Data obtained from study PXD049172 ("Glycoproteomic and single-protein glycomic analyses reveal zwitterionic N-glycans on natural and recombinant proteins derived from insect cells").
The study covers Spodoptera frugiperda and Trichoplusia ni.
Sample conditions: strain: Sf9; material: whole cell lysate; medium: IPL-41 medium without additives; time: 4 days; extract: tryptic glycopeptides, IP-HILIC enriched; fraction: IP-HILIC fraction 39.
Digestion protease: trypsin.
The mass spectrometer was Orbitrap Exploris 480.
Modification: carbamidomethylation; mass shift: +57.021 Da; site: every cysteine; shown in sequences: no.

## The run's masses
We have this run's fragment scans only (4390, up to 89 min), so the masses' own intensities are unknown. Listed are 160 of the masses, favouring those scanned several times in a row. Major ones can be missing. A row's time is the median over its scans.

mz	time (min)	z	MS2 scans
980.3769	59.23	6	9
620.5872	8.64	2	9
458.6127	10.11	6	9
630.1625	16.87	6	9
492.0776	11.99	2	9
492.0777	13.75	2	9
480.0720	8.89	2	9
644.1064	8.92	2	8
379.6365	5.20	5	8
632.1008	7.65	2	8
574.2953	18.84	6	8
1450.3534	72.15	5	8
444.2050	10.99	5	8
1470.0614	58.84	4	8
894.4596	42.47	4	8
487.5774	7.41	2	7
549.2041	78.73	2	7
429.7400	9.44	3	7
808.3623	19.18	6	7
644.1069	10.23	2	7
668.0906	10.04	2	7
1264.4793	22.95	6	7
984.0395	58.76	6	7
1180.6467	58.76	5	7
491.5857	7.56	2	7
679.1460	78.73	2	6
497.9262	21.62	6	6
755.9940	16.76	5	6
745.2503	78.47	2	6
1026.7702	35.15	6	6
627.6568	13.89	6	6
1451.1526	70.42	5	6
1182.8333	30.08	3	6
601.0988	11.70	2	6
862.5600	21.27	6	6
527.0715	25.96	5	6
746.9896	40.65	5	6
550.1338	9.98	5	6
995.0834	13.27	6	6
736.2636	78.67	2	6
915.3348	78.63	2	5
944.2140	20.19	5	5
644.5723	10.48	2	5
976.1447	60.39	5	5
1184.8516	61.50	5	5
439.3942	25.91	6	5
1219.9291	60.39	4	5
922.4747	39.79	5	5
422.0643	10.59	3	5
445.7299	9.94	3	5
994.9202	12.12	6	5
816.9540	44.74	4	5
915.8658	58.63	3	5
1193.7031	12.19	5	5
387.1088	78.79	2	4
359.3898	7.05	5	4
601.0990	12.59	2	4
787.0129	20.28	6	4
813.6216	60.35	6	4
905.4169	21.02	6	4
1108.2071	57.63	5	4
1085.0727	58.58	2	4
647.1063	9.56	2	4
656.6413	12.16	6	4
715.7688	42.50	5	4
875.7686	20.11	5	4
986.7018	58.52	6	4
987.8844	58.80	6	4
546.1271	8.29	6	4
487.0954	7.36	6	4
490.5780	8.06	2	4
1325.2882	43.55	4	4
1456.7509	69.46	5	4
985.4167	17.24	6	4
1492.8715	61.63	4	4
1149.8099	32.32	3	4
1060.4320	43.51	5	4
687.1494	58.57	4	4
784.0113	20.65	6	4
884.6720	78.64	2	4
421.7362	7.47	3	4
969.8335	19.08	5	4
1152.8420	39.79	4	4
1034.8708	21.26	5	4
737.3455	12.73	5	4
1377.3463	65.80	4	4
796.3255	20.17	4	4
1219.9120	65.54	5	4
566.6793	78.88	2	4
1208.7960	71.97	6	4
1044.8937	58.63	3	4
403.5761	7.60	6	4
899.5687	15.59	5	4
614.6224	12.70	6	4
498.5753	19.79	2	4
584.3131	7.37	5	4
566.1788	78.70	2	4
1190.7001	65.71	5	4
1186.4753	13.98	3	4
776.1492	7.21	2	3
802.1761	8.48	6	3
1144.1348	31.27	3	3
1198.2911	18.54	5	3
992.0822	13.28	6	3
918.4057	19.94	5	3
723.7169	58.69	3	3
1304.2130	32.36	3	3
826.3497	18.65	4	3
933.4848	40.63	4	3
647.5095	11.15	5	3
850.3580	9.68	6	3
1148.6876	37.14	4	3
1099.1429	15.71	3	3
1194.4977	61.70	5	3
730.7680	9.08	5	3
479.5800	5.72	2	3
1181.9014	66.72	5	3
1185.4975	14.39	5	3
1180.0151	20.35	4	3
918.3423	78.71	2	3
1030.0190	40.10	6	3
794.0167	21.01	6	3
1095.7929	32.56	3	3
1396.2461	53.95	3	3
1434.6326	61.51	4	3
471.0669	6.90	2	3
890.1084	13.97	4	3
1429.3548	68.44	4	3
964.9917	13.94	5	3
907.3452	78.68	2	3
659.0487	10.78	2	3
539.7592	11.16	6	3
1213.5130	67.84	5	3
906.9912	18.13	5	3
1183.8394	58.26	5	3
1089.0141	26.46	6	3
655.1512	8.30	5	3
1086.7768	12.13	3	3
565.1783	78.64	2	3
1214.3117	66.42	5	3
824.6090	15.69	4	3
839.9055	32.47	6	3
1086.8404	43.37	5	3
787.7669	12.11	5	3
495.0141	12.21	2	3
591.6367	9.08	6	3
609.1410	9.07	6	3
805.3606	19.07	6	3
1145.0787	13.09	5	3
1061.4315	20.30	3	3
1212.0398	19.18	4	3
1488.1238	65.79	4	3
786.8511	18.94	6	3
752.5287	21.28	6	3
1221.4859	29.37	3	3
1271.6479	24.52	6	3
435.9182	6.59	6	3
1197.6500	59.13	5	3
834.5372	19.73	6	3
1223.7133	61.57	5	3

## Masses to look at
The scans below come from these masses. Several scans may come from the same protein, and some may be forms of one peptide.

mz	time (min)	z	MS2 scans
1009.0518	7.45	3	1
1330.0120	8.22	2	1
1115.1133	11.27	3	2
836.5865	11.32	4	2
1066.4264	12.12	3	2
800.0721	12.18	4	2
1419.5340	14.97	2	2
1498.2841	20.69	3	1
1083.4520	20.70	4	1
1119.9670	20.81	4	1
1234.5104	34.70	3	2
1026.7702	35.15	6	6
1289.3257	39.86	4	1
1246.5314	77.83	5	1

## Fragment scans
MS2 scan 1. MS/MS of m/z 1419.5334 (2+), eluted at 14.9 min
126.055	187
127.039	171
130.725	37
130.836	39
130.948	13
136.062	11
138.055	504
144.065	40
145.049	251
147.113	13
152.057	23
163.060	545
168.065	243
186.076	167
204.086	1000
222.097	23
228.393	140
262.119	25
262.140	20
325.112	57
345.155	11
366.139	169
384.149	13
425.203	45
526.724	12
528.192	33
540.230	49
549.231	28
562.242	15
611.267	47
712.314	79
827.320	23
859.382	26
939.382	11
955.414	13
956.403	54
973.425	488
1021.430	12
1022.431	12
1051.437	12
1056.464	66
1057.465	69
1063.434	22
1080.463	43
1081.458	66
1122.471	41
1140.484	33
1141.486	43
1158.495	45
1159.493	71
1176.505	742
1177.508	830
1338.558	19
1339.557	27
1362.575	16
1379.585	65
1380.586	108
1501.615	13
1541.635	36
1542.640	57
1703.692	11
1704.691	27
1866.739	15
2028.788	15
Fragment ions: 147.113: y1 +K | 262.140: y2 +D | 425.203: y3 +Y | 540.230: y4 +D | 611.267: y5 +A | 712.314: y6 +T | 859.382: y7 +F | 262.119: b2 +NF | 549.231: b5 +TAD | 827.320: b7 +YD | 345.155: b3-H2O | 138.055: HexNAc fragment oxonium | 144.065: HexNAc fragment oxonium | 168.065: HexNAc-2H2O oxonium | 186.076: HexNAc-H2O oxonium | 204.086: HexNAc oxonium | 366.139: HexHexNAc oxonium | 528.192: Hex2HexNAc oxonium | 973.425: Y0 | 1176.505: Y1 | 1379.585: Y2 | 1541.635: Y3 | 1703.692: Y4 | 1177.508: Y1 isotope | 1380.586: Y2 isotope | 1542.640: Y3 isotope
Sequence: N[+1864.6342]FTADYDK
How sure: very likely, 90%
From: Erlin-2 (LOC118271653, A0A2H1WGN6)

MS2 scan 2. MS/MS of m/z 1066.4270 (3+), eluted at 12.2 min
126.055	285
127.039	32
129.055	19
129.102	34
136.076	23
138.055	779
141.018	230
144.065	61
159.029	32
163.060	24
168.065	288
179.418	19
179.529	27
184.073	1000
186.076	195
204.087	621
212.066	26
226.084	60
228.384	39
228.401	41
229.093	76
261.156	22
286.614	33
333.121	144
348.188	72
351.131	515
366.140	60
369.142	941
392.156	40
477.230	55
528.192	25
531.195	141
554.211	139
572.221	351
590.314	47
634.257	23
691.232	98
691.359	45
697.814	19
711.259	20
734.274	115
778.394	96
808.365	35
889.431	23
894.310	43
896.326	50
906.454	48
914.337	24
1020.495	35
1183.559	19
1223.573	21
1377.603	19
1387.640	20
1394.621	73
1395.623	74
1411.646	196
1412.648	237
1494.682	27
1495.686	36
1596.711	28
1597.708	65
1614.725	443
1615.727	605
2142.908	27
Fragment ions: 261.156: y2 +NK | 348.188: y3 +S | 477.230: y4 +E | 590.314: y5 +L | 691.359: y6 +T | 778.394: y7 +S | 906.454: y8 +Q | 1020.495: y9 +N | 1183.559: y10 +Y | 229.093: b2 +NN | 392.156: b3 +Y | 634.257: b5 +NQ | 129.102: y1-H2O | 889.431: y8-NH3 | 212.066: b2-NH3 | 138.055: HexNAc fragment oxonium | 144.065: HexNAc fragment oxonium | 168.065: HexNAc-2H2O oxonium | 186.076: HexNAc-H2O oxonium | 204.087: HexNAc oxonium | 366.140: HexHexNAc oxonium | 528.192: Hex2HexNAc oxonium | 1411.646: Y0 | 1614.725: Y1 | 136.076: imm(Y) | 1412.648: Y0 isotope | 1615.727: Y1 isotope
Sequence: NNYN[+1784.6344]QSTLESNK at M+1
How sure: very likely, 90%
From: V-type proton ATPase subunit a (LOC118268468, A0A9R0F6C3)

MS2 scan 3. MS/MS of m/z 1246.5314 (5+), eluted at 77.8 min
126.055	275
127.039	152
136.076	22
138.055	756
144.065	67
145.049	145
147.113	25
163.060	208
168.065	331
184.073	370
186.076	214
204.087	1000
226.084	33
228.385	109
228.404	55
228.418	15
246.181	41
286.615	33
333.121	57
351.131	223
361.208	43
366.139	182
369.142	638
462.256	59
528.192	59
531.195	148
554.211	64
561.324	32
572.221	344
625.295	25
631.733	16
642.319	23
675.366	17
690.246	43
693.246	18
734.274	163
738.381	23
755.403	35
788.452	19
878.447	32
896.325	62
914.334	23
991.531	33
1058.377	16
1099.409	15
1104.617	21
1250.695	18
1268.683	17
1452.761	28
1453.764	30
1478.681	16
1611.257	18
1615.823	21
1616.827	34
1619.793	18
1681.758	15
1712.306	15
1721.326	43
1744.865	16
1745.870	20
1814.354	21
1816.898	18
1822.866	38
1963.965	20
Fragment ions: none
Sequence: unidentified

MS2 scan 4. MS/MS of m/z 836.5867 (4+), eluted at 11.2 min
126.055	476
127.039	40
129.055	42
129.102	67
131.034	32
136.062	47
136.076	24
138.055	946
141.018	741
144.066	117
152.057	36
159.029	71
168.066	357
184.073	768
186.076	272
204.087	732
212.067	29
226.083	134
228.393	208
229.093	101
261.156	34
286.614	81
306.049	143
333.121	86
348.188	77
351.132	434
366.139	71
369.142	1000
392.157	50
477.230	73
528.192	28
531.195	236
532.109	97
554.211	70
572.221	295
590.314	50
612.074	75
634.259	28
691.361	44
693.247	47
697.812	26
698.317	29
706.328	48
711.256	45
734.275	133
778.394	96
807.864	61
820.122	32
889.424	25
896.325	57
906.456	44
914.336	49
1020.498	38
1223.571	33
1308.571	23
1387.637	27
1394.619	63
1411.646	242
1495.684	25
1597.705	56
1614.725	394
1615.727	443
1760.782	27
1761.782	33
Fragment ions: 261.156: y2 +NK | 348.188: y3 +S | 477.230: y4 +E | 590.314: y5 +L | 691.361: y6 +T | 778.394: y7 +S | 906.456: y8 +Q | 1020.498: y9 +N | 229.093: b2 +NN | 392.157: b3 +Y | 634.259: b5 +NQ | 129.102: y1-H2O | 889.424: y8-NH3 | 212.067: b2-NH3 | 138.055: HexNAc fragment oxonium | 144.066: HexNAc fragment oxonium | 168.066: HexNAc-2H2O oxonium | 186.076: HexNAc-H2O oxonium | 204.087: HexNAc oxonium | 366.139: HexHexNAc oxonium | 528.192: Hex2HexNAc oxonium | 706.328: Y0^2 | 807.864: Y1^2 | 1411.646: Y0 | 1614.725: Y1 | 1760.782: Y1+Fuc | 136.076: imm(Y) | 1615.727: Y1 isotope | 1761.782: Y1+Fuc isotope
Sequence: NNYN[+1930.6923]QSTLESNK at M+1
How sure: very likely, 90%
From: V-type proton ATPase subunit a (LOC118268468, A0A9R0F6C3)

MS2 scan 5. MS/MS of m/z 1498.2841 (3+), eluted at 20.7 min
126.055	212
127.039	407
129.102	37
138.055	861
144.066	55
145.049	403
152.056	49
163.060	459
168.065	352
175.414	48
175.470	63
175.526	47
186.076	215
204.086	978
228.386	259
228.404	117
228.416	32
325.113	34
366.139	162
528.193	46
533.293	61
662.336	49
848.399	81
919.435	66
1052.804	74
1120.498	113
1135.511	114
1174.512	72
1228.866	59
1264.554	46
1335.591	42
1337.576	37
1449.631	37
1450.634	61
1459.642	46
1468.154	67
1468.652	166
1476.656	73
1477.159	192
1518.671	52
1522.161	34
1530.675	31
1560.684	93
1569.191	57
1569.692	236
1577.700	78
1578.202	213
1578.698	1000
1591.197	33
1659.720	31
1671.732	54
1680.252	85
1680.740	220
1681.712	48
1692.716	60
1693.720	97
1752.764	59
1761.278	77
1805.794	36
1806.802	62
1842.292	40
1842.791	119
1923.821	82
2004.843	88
Fragment ions: 533.293: y4 | 662.336: y5 +E | 848.399: y7 +GE | 919.435: y8 +A | 1135.511: y10 +SE | 1264.554: y11 +E | 1335.591: y12 +A | 1449.631: y13 +N | 1577.700: y14 +Q | 1692.716: y15 +D | 1805.794: y16 +I | 129.102: y1-H2O | 1174.512: y21-NH3^2 | 1671.732: b15-NH3 | 138.055: HexNAc fragment oxonium | 144.066: HexNAc fragment oxonium | 168.065: HexNAc-2H2O oxonium | 186.076: HexNAc-H2O oxonium | 204.086: HexNAc oxonium | 366.139: HexHexNAc oxonium | 528.193: Hex2HexNAc oxonium | 1476.656: Y0^2 | 1578.202: Y1^2 | 1450.634: y13 isotope | 1477.159: Y0^2 isotope | 1693.720: y15 isotope | 1806.802: y16 isotope
Sequence: ESEN[+1540.5285]KTEETVIDQNAESEAGEEKEEK
How sure: very likely, 90%
From: Hypoxia up-regulated protein 1 (LOC126910758, A0A9R0DNN6)

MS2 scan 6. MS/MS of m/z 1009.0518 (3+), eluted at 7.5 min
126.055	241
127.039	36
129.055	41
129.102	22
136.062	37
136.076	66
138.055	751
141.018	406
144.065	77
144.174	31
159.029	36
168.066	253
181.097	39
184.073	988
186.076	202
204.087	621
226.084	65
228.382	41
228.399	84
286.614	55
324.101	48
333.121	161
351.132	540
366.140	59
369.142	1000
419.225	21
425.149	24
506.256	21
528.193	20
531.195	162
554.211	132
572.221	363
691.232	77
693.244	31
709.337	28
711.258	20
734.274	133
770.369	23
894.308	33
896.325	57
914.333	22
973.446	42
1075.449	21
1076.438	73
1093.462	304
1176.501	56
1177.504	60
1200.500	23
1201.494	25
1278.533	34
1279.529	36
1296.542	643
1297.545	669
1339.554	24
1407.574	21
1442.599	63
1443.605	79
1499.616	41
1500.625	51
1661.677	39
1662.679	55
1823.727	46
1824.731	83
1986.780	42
Fragment ions: 419.225: y4 | 506.256: y5 +S | 770.369: y7 +TY | 324.101: b2 +YC | 425.149: b3 +T | 129.102: y1-H2O | 138.055: HexNAc fragment oxonium | 144.065: HexNAc fragment oxonium | 168.066: HexNAc-2H2O oxonium | 186.076: HexNAc-H2O oxonium | 204.087: HexNAc oxonium | 366.140: HexHexNAc oxonium | 528.193: Hex2HexNAc oxonium | 1093.462: Y0 | 1296.542: Y1 | 1442.599: Y1+Fuc | 1499.616: Y2 | 1661.677: Y3 | 1823.727: Y4 | 136.076: imm(Y) | 1297.545: Y1 isotope | 1443.605: Y1+Fuc isotope | 1500.625: Y2 isotope | 1662.679: Y3 isotope | 1824.731: Y4 isotope
Sequence: YCTYSN[+1930.6923]GTK at M+1
How sure: very likely, 90%
From: Cathepsin B-like (LOC118264335, A0A9R0CXK9)

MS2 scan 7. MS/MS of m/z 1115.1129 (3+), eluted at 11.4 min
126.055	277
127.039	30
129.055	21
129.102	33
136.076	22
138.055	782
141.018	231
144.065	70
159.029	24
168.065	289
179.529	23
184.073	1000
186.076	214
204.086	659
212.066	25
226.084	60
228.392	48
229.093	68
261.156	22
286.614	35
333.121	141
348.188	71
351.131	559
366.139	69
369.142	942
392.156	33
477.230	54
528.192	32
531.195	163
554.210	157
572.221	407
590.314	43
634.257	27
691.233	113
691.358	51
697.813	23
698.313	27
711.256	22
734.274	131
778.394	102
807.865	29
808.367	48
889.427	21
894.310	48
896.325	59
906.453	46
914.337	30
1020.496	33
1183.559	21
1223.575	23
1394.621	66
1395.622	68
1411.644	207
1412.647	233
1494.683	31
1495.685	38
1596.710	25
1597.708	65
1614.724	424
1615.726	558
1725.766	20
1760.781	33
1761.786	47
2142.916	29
Fragment ions: 261.156: y2 +NK | 348.188: y3 +S | 477.230: y4 +E | 590.314: y5 +L | 691.358: y6 +T | 778.394: y7 +S | 906.453: y8 +Q | 1020.496: y9 +N | 1183.559: y10 +Y | 229.093: b2 +NN | 392.156: b3 +Y | 634.257: b5 +NQ | 129.102: y1-H2O | 889.427: y8-NH3 | 212.066: b2-NH3 | 138.055: HexNAc fragment oxonium | 144.065: HexNAc fragment oxonium | 168.065: HexNAc-2H2O oxonium | 186.076: HexNAc-H2O oxonium | 204.086: HexNAc oxonium | 366.139: HexHexNAc oxonium | 528.192: Hex2HexNAc oxonium | 807.865: Y1^2 | 1411.644: Y0 | 1614.724: Y1 | 1760.781: Y1+Fuc | 136.076: imm(Y) | 808.367: Y1^2 isotope | 1412.647: Y0 isotope | 1615.726: Y1 isotope | 1761.786: Y1+Fuc isotope
Sequence: NNYN[+1930.6923]QSTLESNK at M+1
How sure: very likely, 90%
From: V-type proton ATPase subunit a (LOC118268468, A0A9R0F6C3)

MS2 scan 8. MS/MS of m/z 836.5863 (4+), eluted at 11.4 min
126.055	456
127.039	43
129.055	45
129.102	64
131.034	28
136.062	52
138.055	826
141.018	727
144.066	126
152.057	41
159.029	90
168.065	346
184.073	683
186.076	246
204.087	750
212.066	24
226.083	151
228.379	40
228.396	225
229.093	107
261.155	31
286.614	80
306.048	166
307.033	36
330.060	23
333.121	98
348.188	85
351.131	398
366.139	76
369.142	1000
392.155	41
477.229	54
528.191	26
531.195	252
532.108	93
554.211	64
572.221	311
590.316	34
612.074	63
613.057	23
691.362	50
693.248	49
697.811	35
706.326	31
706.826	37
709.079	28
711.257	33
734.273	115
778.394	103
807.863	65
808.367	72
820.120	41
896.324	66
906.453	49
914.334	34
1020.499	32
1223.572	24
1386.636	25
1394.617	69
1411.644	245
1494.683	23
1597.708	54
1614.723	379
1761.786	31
Fragment ions: 261.155: y2 +NK | 348.188: y3 +S | 477.229: y4 +E | 590.316: y5 +L | 691.362: y6 +T | 778.394: y7 +S | 906.453: y8 +Q | 1020.499: y9 +N | 229.093: b2 +NN | 392.155: b3 +Y | 129.102: y1-H2O | 212.066: b2-NH3 | 138.055: HexNAc fragment oxonium | 144.066: HexNAc fragment oxonium | 168.065: HexNAc-2H2O oxonium | 186.076: HexNAc-H2O oxonium | 204.087: HexNAc oxonium | 366.139: HexHexNAc oxonium | 528.191: Hex2HexNAc oxonium | 706.326: Y0^2 | 807.863: Y1^2 | 1411.644: Y0 | 1614.723: Y1 | 706.826: Y0^2 isotope | 808.367: Y1^2 isotope
Sequence: NNYN[+1930.6923]QSTLESNK at M+1
How sure: very likely, 90%
From: V-type proton ATPase subunit a (LOC118268468, A0A9R0F6C3)

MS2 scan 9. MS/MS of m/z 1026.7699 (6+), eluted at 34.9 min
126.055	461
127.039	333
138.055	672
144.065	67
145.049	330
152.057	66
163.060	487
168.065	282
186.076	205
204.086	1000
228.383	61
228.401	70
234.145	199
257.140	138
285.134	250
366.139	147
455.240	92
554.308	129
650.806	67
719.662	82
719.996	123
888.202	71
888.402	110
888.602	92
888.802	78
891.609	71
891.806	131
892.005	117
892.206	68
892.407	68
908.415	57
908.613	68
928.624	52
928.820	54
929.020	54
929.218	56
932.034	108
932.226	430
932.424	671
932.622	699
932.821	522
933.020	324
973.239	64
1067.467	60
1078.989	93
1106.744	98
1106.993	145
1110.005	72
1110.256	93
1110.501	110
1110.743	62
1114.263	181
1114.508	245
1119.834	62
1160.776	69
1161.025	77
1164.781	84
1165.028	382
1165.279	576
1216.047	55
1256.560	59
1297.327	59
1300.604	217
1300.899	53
Fragment ions: none
Sequence: none found

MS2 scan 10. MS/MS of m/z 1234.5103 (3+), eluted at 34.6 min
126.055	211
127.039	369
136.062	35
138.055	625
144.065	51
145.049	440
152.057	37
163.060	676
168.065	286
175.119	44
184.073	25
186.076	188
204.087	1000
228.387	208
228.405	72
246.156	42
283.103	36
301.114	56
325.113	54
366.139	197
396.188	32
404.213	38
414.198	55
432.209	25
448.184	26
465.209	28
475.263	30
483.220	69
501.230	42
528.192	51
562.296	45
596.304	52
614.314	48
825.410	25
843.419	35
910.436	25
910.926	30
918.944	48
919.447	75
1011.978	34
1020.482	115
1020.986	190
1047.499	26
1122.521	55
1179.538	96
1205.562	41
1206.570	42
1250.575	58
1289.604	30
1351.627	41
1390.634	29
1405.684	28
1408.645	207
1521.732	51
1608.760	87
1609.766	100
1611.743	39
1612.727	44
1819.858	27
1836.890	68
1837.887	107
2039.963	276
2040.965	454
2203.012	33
Fragment ions: 175.119: y1 +R | 246.156: y2 +A | 475.263: y4 +TQ | 562.296: y5 +S | 919.447: y8 +GWN | 1047.499: y10 +AG | 1205.562: y12 +GT | 1405.684: y14 +SI | 432.209: b5 | 301.114: b4-H2O | 414.198: b5-H2O | 501.230: b6-H2O | 614.314: b7-H2O | 843.419: b10-H2O | 404.213: a5 | 138.055: HexNAc fragment oxonium | 144.065: HexNAc fragment oxonium | 168.065: HexNAc-2H2O oxonium | 186.076: HexNAc-H2O oxonium | 204.087: HexNAc oxonium | 366.139: HexHexNAc oxonium | 528.192: Hex2HexNAc oxonium | 918.944: Y0^2 | 1020.482: Y1^2 | 1836.890: Y0 | 2039.963: Y1 | 1020.986: Y1^2 isotope | 1206.570: y12 isotope | 1837.887: Y0 isotope | 2040.965: Y1 isotope
Sequence: GSSSISIGTAGGWN[+1864.6342]STQAR
How sure: very likely, 90%
From: SFRICE_017833 (SFRICE_017833, A0A2H1W007)

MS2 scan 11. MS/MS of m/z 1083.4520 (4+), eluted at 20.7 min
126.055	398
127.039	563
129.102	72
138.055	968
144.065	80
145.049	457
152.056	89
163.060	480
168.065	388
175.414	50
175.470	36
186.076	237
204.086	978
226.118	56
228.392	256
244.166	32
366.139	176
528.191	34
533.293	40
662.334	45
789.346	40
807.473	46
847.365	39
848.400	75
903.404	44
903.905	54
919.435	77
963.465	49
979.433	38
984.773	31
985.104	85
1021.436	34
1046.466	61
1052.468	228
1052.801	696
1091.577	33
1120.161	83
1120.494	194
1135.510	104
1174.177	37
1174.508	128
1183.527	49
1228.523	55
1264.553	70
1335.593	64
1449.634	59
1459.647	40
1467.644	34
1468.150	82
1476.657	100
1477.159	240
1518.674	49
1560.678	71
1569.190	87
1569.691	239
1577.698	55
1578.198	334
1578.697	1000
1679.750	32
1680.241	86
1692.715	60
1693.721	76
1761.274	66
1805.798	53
Fragment ions: 533.293: y4 | 662.334: y5 +E | 848.400: y7 +GE | 919.435: y8 +A | 1135.510: y10 +SE | 1264.553: y11 +E | 1335.593: y12 +A | 1449.634: y13 +N | 1577.698: y14 +Q | 789.346: y14^2 | 1692.715: y15 +D | 1805.798: y16 +I | 903.404: y16^2 | 129.102: y1-H2O | 1560.678: y14-NH3 | 1174.508: y21-NH3^2 | 138.055: HexNAc fragment oxonium | 144.065: HexNAc fragment oxonium | 168.065: HexNAc-2H2O oxonium | 186.076: HexNAc-H2O oxonium | 204.086: HexNAc oxonium | 366.139: HexHexNAc oxonium | 528.191: Hex2HexNAc oxonium | 984.773: Y0^3 | 1052.468: Y1^3 | 1120.161: Y2^3 | 1174.177: Y3^3 | 1476.657: Y0^2 | 1578.198: Y1^2 | 1679.750: Y2^2 | 903.905: y16^2 isotope | 985.104: Y0^3 isotope | 1052.801: Y1^3 isotope | 1120.494: Y2^3 isotope | 1477.159: Y0^2 isotope | 1578.697: Y1^2 isotope | 1680.241: Y2^2 isotope | 1693.721: y15 isotope
Sequence: ESEN[+1378.4757]KTEETVIDQNAESEAGEEKEEK
How sure: very likely, 90%
From: Hypoxia up-regulated protein 1 (LOC126910758, A0A9R0DNN6)

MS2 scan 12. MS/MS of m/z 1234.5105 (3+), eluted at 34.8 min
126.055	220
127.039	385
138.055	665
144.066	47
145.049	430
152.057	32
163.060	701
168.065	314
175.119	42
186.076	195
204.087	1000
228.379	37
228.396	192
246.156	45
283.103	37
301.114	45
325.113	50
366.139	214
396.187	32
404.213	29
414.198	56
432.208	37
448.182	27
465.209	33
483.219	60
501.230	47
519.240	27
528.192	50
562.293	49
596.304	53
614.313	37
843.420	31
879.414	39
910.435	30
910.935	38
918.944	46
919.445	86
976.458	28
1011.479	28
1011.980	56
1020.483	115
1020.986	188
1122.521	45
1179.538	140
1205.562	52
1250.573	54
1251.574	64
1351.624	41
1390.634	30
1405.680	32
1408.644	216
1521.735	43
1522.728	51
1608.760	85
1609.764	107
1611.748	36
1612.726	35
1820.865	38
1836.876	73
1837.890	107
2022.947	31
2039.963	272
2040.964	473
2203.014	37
Fragment ions: 175.119: y1 +R | 246.156: y2 +A | 562.293: y5 +STQ | 919.445: y8 +GWN | 976.458: y9 +G | 1205.562: y12 +GTA | 1405.680: y14 +SI | 432.208: b5 | 519.240: b6 +S | 301.114: b4-H2O | 414.198: b5-H2O | 501.230: b6-H2O | 614.313: b7-H2O | 843.420: b10-H2O | 404.213: a5 | 138.055: HexNAc fragment oxonium | 144.066: HexNAc fragment oxonium | 168.065: HexNAc-2H2O oxonium | 186.076: HexNAc-H2O oxonium | 204.087: HexNAc oxonium | 366.139: HexHexNAc oxonium | 528.192: Hex2HexNAc oxonium | 918.944: Y0^2 | 1020.483: Y1^2 | 1836.876: Y0 | 2039.963: Y1 | 1020.986: Y1^2 isotope | 1837.890: Y0 isotope | 2040.964: Y1 isotope
Sequence: GSSSISIGTAGGWN[+1864.6342]STQAR
How sure: very likely, 90%
From: SFRICE_017833 (SFRICE_017833, A0A2H1W007)

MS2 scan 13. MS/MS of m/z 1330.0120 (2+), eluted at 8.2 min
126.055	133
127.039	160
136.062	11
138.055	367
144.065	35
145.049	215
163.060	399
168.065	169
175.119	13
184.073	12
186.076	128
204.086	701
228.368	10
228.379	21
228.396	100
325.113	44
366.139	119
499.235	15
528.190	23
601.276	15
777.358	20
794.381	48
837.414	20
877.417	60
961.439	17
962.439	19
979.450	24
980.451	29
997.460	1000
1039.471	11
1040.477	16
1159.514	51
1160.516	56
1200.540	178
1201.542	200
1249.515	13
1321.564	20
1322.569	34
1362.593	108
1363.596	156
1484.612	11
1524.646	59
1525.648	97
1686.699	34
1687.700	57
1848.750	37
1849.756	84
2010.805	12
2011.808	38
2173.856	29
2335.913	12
Fragment ions: none
Sequence: none found

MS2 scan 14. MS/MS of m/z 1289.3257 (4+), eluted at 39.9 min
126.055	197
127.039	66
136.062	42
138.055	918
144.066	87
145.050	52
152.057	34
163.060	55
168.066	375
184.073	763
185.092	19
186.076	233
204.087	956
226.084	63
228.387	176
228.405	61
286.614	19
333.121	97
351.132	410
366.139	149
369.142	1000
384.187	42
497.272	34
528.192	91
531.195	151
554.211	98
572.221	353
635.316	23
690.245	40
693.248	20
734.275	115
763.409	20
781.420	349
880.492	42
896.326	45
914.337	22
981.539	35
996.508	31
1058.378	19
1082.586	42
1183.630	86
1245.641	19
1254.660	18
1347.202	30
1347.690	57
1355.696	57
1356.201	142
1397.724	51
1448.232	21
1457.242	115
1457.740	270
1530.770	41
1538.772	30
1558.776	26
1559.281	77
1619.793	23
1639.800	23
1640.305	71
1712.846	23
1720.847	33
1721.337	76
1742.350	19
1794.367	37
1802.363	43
Fragment ions: 781.420: y7 | 880.492: y8 +V | 981.539: y9 +T | 1082.586: y10 +T | 1183.630: y11 +T | 185.092: b2 +SP | 384.187: b4 +AQ | 497.272: b5 +L | 996.508: b10 | 763.409: y7-H2O | 138.055: HexNAc fragment oxonium | 144.066: HexNAc fragment oxonium | 168.066: HexNAc-2H2O oxonium | 186.076: HexNAc-H2O oxonium | 204.087: HexNAc oxonium | 366.139: HexHexNAc oxonium | 528.192: Hex2HexNAc oxonium | 1355.696: Y1^2 | 1457.242: Y2^2 | 635.316: PGHTLE internal | 1356.201: Y1^2 isotope | 1457.740: Y2^2 isotope
Sequence: SPAQLSQANVTNITTTVPGHTLEK carrying about 2645 Da of N-glycan of unsettled composition, taking the precursor as the M+2 isotope peak
How sure: very likely, 90%
From: Ig-like and fibronectin type-III domain-containing protein 1 isoform X1 (LOC118271670, A0A9R0ELV8)

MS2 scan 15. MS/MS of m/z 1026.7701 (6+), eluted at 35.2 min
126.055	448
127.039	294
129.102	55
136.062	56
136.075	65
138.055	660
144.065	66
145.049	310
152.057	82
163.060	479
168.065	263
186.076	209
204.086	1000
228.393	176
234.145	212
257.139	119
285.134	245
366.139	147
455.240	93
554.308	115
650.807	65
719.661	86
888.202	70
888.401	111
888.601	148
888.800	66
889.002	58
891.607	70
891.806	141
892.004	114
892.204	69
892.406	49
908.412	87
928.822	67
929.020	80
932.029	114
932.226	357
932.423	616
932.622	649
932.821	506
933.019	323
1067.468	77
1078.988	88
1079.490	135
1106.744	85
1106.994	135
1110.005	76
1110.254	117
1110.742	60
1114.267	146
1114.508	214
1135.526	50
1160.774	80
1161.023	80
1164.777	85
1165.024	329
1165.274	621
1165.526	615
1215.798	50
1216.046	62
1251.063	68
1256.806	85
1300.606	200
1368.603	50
Fragment ions: none
Sequence: no peptide assigned

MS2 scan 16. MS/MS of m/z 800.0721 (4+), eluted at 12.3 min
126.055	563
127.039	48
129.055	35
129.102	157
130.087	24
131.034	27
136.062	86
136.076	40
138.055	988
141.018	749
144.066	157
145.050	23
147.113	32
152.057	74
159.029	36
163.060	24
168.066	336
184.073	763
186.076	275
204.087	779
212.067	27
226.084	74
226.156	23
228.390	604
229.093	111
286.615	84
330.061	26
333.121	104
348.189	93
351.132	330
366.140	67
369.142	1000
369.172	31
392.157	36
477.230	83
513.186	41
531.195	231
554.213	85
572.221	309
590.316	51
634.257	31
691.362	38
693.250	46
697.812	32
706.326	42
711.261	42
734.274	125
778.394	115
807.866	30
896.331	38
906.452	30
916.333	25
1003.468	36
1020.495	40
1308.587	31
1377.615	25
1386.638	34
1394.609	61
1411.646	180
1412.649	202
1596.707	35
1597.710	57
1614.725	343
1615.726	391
Fragment ions: 147.113: y1 +K | 348.189: y3 +SN | 477.230: y4 +E | 590.316: y5 +L | 691.362: y6 +T | 778.394: y7 +S | 906.452: y8 +Q | 1020.495: y9 +N | 229.093: b2 +NN | 392.157: b3 +Y | 634.257: b5 +NQ | 129.102: y1-H2O | 130.087: y1-NH3 | 1003.468: y9-NH3 | 212.067: b2-NH3 | 138.055: HexNAc fragment oxonium | 144.066: HexNAc fragment oxonium | 168.066: HexNAc-2H2O oxonium | 186.076: HexNAc-H2O oxonium | 204.087: HexNAc oxonium | 366.140: HexHexNAc oxonium | 706.326: Y0^2 | 807.866: Y1^2 | 1411.646: Y0 | 1614.725: Y1 | 136.076: imm(Y) | 1412.649: Y0 isotope | 1615.726: Y1 isotope
Sequence: NNYN[+1784.6344]QSTLESNK at M+1
How sure: very likely, 90%
From: V-type proton ATPase subunit a (LOC118268468, A0A9R0F6C3)

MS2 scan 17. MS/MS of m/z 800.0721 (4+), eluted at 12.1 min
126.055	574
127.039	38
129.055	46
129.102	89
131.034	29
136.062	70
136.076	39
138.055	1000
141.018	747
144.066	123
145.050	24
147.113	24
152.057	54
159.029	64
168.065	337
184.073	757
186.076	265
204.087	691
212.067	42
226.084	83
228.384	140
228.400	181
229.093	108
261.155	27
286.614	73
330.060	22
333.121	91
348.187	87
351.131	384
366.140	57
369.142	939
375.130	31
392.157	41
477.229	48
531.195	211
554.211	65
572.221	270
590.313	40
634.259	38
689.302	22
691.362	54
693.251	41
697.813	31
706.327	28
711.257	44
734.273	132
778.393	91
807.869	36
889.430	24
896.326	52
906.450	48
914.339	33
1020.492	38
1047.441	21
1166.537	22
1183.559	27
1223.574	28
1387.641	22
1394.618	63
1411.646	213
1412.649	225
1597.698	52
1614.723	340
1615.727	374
Fragment ions: 147.113: y1 +K | 261.155: y2 +N | 348.187: y3 +S | 477.229: y4 +E | 590.313: y5 +L | 691.362: y6 +T | 778.393: y7 +S | 906.450: y8 +Q | 1020.492: y9 +N | 1183.559: y10 +Y | 229.093: b2 +NN | 392.157: b3 +Y | 634.259: b5 +NQ | 129.102: y1-H2O | 889.430: y8-NH3 | 1166.537: y10-NH3 | 212.067: b2-NH3 | 375.130: b3-NH3 | 1047.441: b9-NH3 | 138.055: HexNAc fragment oxonium | 144.066: HexNAc fragment oxonium | 168.065: HexNAc-2H2O oxonium | 186.076: HexNAc-H2O oxonium | 204.087: HexNAc oxonium | 366.140: HexHexNAc oxonium | 706.327: Y0^2 | 807.869: Y1^2 | 1411.646: Y0 | 1614.723: Y1 | 136.076: imm(Y) | 1412.649: Y0 isotope | 1615.727: Y1 isotope
Sequence: NNYN[+1784.6344]QSTLESNK at M+1
How sure: very likely, 90%
From: V-type proton ATPase subunit a (LOC118268468, A0A9R0F6C3)

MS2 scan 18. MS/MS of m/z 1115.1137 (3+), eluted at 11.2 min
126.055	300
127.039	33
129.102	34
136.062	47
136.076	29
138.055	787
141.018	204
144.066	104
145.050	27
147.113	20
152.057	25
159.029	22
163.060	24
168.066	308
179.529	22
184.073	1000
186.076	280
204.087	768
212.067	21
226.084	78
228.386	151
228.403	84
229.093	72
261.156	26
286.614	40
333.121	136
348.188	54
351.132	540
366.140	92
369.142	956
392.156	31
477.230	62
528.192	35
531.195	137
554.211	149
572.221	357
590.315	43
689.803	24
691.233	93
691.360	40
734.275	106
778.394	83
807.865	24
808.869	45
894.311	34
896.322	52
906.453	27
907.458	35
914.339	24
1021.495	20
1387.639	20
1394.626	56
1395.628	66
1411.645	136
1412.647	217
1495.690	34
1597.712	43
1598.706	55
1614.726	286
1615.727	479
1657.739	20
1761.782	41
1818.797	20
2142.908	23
Fragment ions: 147.113: y1 +K | 261.156: y2 +N | 348.188: y3 +S | 477.230: y4 +E | 590.315: y5 +L | 691.360: y6 +T | 778.394: y7 +S | 906.453: y8 +Q | 229.093: b2 +NN | 392.156: b3 +Y | 129.102: y1-H2O | 212.067: b2-NH3 | 138.055: HexNAc fragment oxonium | 144.066: HexNAc fragment oxonium | 168.066: HexNAc-2H2O oxonium | 186.076: HexNAc-H2O oxonium | 204.087: HexNAc oxonium | 366.140: HexHexNAc oxonium | 528.192: Hex2HexNAc oxonium | 807.865: Y1^2 | 1411.645: Y0 | 1614.726: Y1 | 136.076: imm(Y) | 907.458: y8 isotope | 1412.647: Y0 isotope | 1615.727: Y1 isotope
Sequence: NNYN[+1930.6923]QSTLESNK at M+1
How sure: very likely, 90%
From: V-type proton ATPase subunit a (LOC118268468, A0A9R0F6C3)

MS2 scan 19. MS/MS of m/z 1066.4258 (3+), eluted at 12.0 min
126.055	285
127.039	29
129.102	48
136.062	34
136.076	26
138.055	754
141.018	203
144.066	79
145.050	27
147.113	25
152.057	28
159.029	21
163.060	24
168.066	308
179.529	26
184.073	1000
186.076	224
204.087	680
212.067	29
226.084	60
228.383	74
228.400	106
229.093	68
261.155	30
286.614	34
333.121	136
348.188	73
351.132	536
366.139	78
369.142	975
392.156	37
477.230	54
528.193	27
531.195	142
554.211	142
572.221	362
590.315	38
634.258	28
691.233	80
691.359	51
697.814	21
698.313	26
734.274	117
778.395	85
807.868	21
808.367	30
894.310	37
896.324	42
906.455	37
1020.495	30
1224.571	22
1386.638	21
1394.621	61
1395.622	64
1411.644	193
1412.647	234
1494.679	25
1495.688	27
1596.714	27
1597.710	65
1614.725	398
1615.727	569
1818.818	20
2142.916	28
Fragment ions: 147.113: y1 +K | 261.155: y2 +N | 348.188: y3 +S | 477.230: y4 +E | 590.315: y5 +L | 691.359: y6 +T | 778.395: y7 +S | 906.455: y8 +Q | 1020.495: y9 +N | 229.093: b2 +NN | 392.156: b3 +Y | 634.258: b5 +NQ | 129.102: y1-H2O | 212.067: b2-NH3 | 138.055: HexNAc fragment oxonium | 144.066: HexNAc fragment oxonium | 168.066: HexNAc-2H2O oxonium | 186.076: HexNAc-H2O oxonium | 204.087: HexNAc oxonium | 366.139: HexHexNAc oxonium | 528.193: Hex2HexNAc oxonium | 807.868: Y1^2 | 1411.644: Y0 | 1614.725: Y1 | 136.076: imm(Y) | 808.367: Y1^2 isotope | 1412.647: Y0 isotope | 1615.727: Y1 isotope
Sequence: NNYN[+1784.6344]QSTLESNK at M+1
How sure: very likely, 90%
From: V-type proton ATPase subunit a (LOC118268468, A0A9R0F6C3)

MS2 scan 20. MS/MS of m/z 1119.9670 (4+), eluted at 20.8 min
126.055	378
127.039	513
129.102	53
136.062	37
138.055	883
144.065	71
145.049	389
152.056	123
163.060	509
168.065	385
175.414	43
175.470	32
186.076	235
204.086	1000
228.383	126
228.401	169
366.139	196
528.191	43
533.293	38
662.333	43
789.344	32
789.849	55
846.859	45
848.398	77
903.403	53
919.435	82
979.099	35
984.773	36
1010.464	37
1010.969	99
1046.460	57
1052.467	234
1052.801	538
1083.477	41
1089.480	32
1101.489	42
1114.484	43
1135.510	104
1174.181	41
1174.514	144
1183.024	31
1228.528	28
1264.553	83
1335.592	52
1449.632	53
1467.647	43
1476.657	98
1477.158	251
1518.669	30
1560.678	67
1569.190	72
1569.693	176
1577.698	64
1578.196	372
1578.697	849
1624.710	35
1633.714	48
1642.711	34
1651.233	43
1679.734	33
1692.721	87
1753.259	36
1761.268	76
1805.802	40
Fragment ions: 533.293: y4 | 662.333: y5 +E | 848.398: y7 +GE | 919.435: y8 +A | 1135.510: y10 +SE | 1264.553: y11 +E | 1335.592: y12 +A | 1449.632: y13 +N | 1577.698: y14 +Q | 789.344: y14^2 | 1692.721: y15 +D | 846.859: y15^2 | 1805.802: y16 +I | 903.403: y16^2 | 1183.024: y21^2 | 129.102: y1-H2O | 1174.514: y21-NH3^2 | 138.055: HexNAc fragment oxonium | 144.065: HexNAc fragment oxonium | 168.065: HexNAc-2H2O oxonium | 186.076: HexNAc-H2O oxonium | 204.086: HexNAc oxonium | 366.139: HexHexNAc oxonium | 528.191: Hex2HexNAc oxonium | 984.773: Y0^3 | 1052.467: Y1^3 | 1174.181: Y3^3 | 1476.657: Y0^2 | 1578.196: Y1^2 | 1651.233: Y1+Fuc^2 | 1679.734: Y2^2 | 789.849: y14^2 isotope | 1052.801: Y1^3 isotope | 1477.158: Y0^2 isotope | 1578.697: Y1^2 isotope
Sequence: ESEN[+1524.5336]KTEETVIDQNAESEAGEEKEEK
How sure: very likely, 90%
From: Hypoxia up-regulated protein 1 (LOC126910758, A0A9R0DNN6)

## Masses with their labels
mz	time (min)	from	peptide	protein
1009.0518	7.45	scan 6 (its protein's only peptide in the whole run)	YCTYSN[+1930.6923]GTK at M+1	Cathepsin B-like (A0A9R0CXK9) (rests on one peptide)
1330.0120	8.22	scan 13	not assigned	-
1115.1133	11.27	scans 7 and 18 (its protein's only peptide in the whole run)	NNYN[+1930.6923]QSTLESNK at M+1	V-type proton ATPase subunit a (A0A9R0F6C3) (rests on one peptide)
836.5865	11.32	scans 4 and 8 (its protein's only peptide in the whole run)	NNYN[+1930.6923]QSTLESNK at M+1	V-type proton ATPase subunit a (A0A9R0F6C3) (rests on one peptide)
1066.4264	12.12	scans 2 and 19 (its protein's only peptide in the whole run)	NNYN[+1784.6344]QSTLESNK at M+1	V-type proton ATPase subunit a (A0A9R0F6C3) (rests on one peptide)
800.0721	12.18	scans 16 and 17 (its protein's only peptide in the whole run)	NNYN[+1784.6344]QSTLESNK at M+1	V-type proton ATPase subunit a (A0A9R0F6C3) (rests on one peptide)
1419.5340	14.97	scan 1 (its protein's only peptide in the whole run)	N[+1864.6342]FTADYDK	Erlin-2 (A0A2H1WGN6) (rests on one peptide)
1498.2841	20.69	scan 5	ESEN[+1540.5285]KTEETVIDQNAESEAGEEKEEK	Hypoxia up-regulated protein 1 (A0A9R0DNN6)
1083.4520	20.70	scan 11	ESEN[+1378.4757]KTEETVIDQNAESEAGEEKEEK	Hypoxia up-regulated protein 1 (A0A9R0DNN6)
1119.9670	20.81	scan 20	ESEN[+1524.5336]KTEETVIDQNAESEAGEEKEEK	Hypoxia up-regulated protein 1 (A0A9R0DNN6)
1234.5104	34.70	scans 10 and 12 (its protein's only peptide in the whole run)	GSSSISIGTAGGWN[+1864.6342]STQAR	SFRICE_017833 (A0A2H1W007) (rests on one peptide)
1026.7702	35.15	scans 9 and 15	not assigned	-
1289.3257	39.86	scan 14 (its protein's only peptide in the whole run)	SPAQLSQANVTNITTTVPGHTLEK plus an N-glycan near 2645 Da; its composition is open, taking the precursor as the M+2 isotope peak	Ig-like and fibronectin type-III domain-containing protein 1 isoform X1 (A0A9R0ELV8) (rests on one peptide)
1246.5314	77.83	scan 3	not assigned	-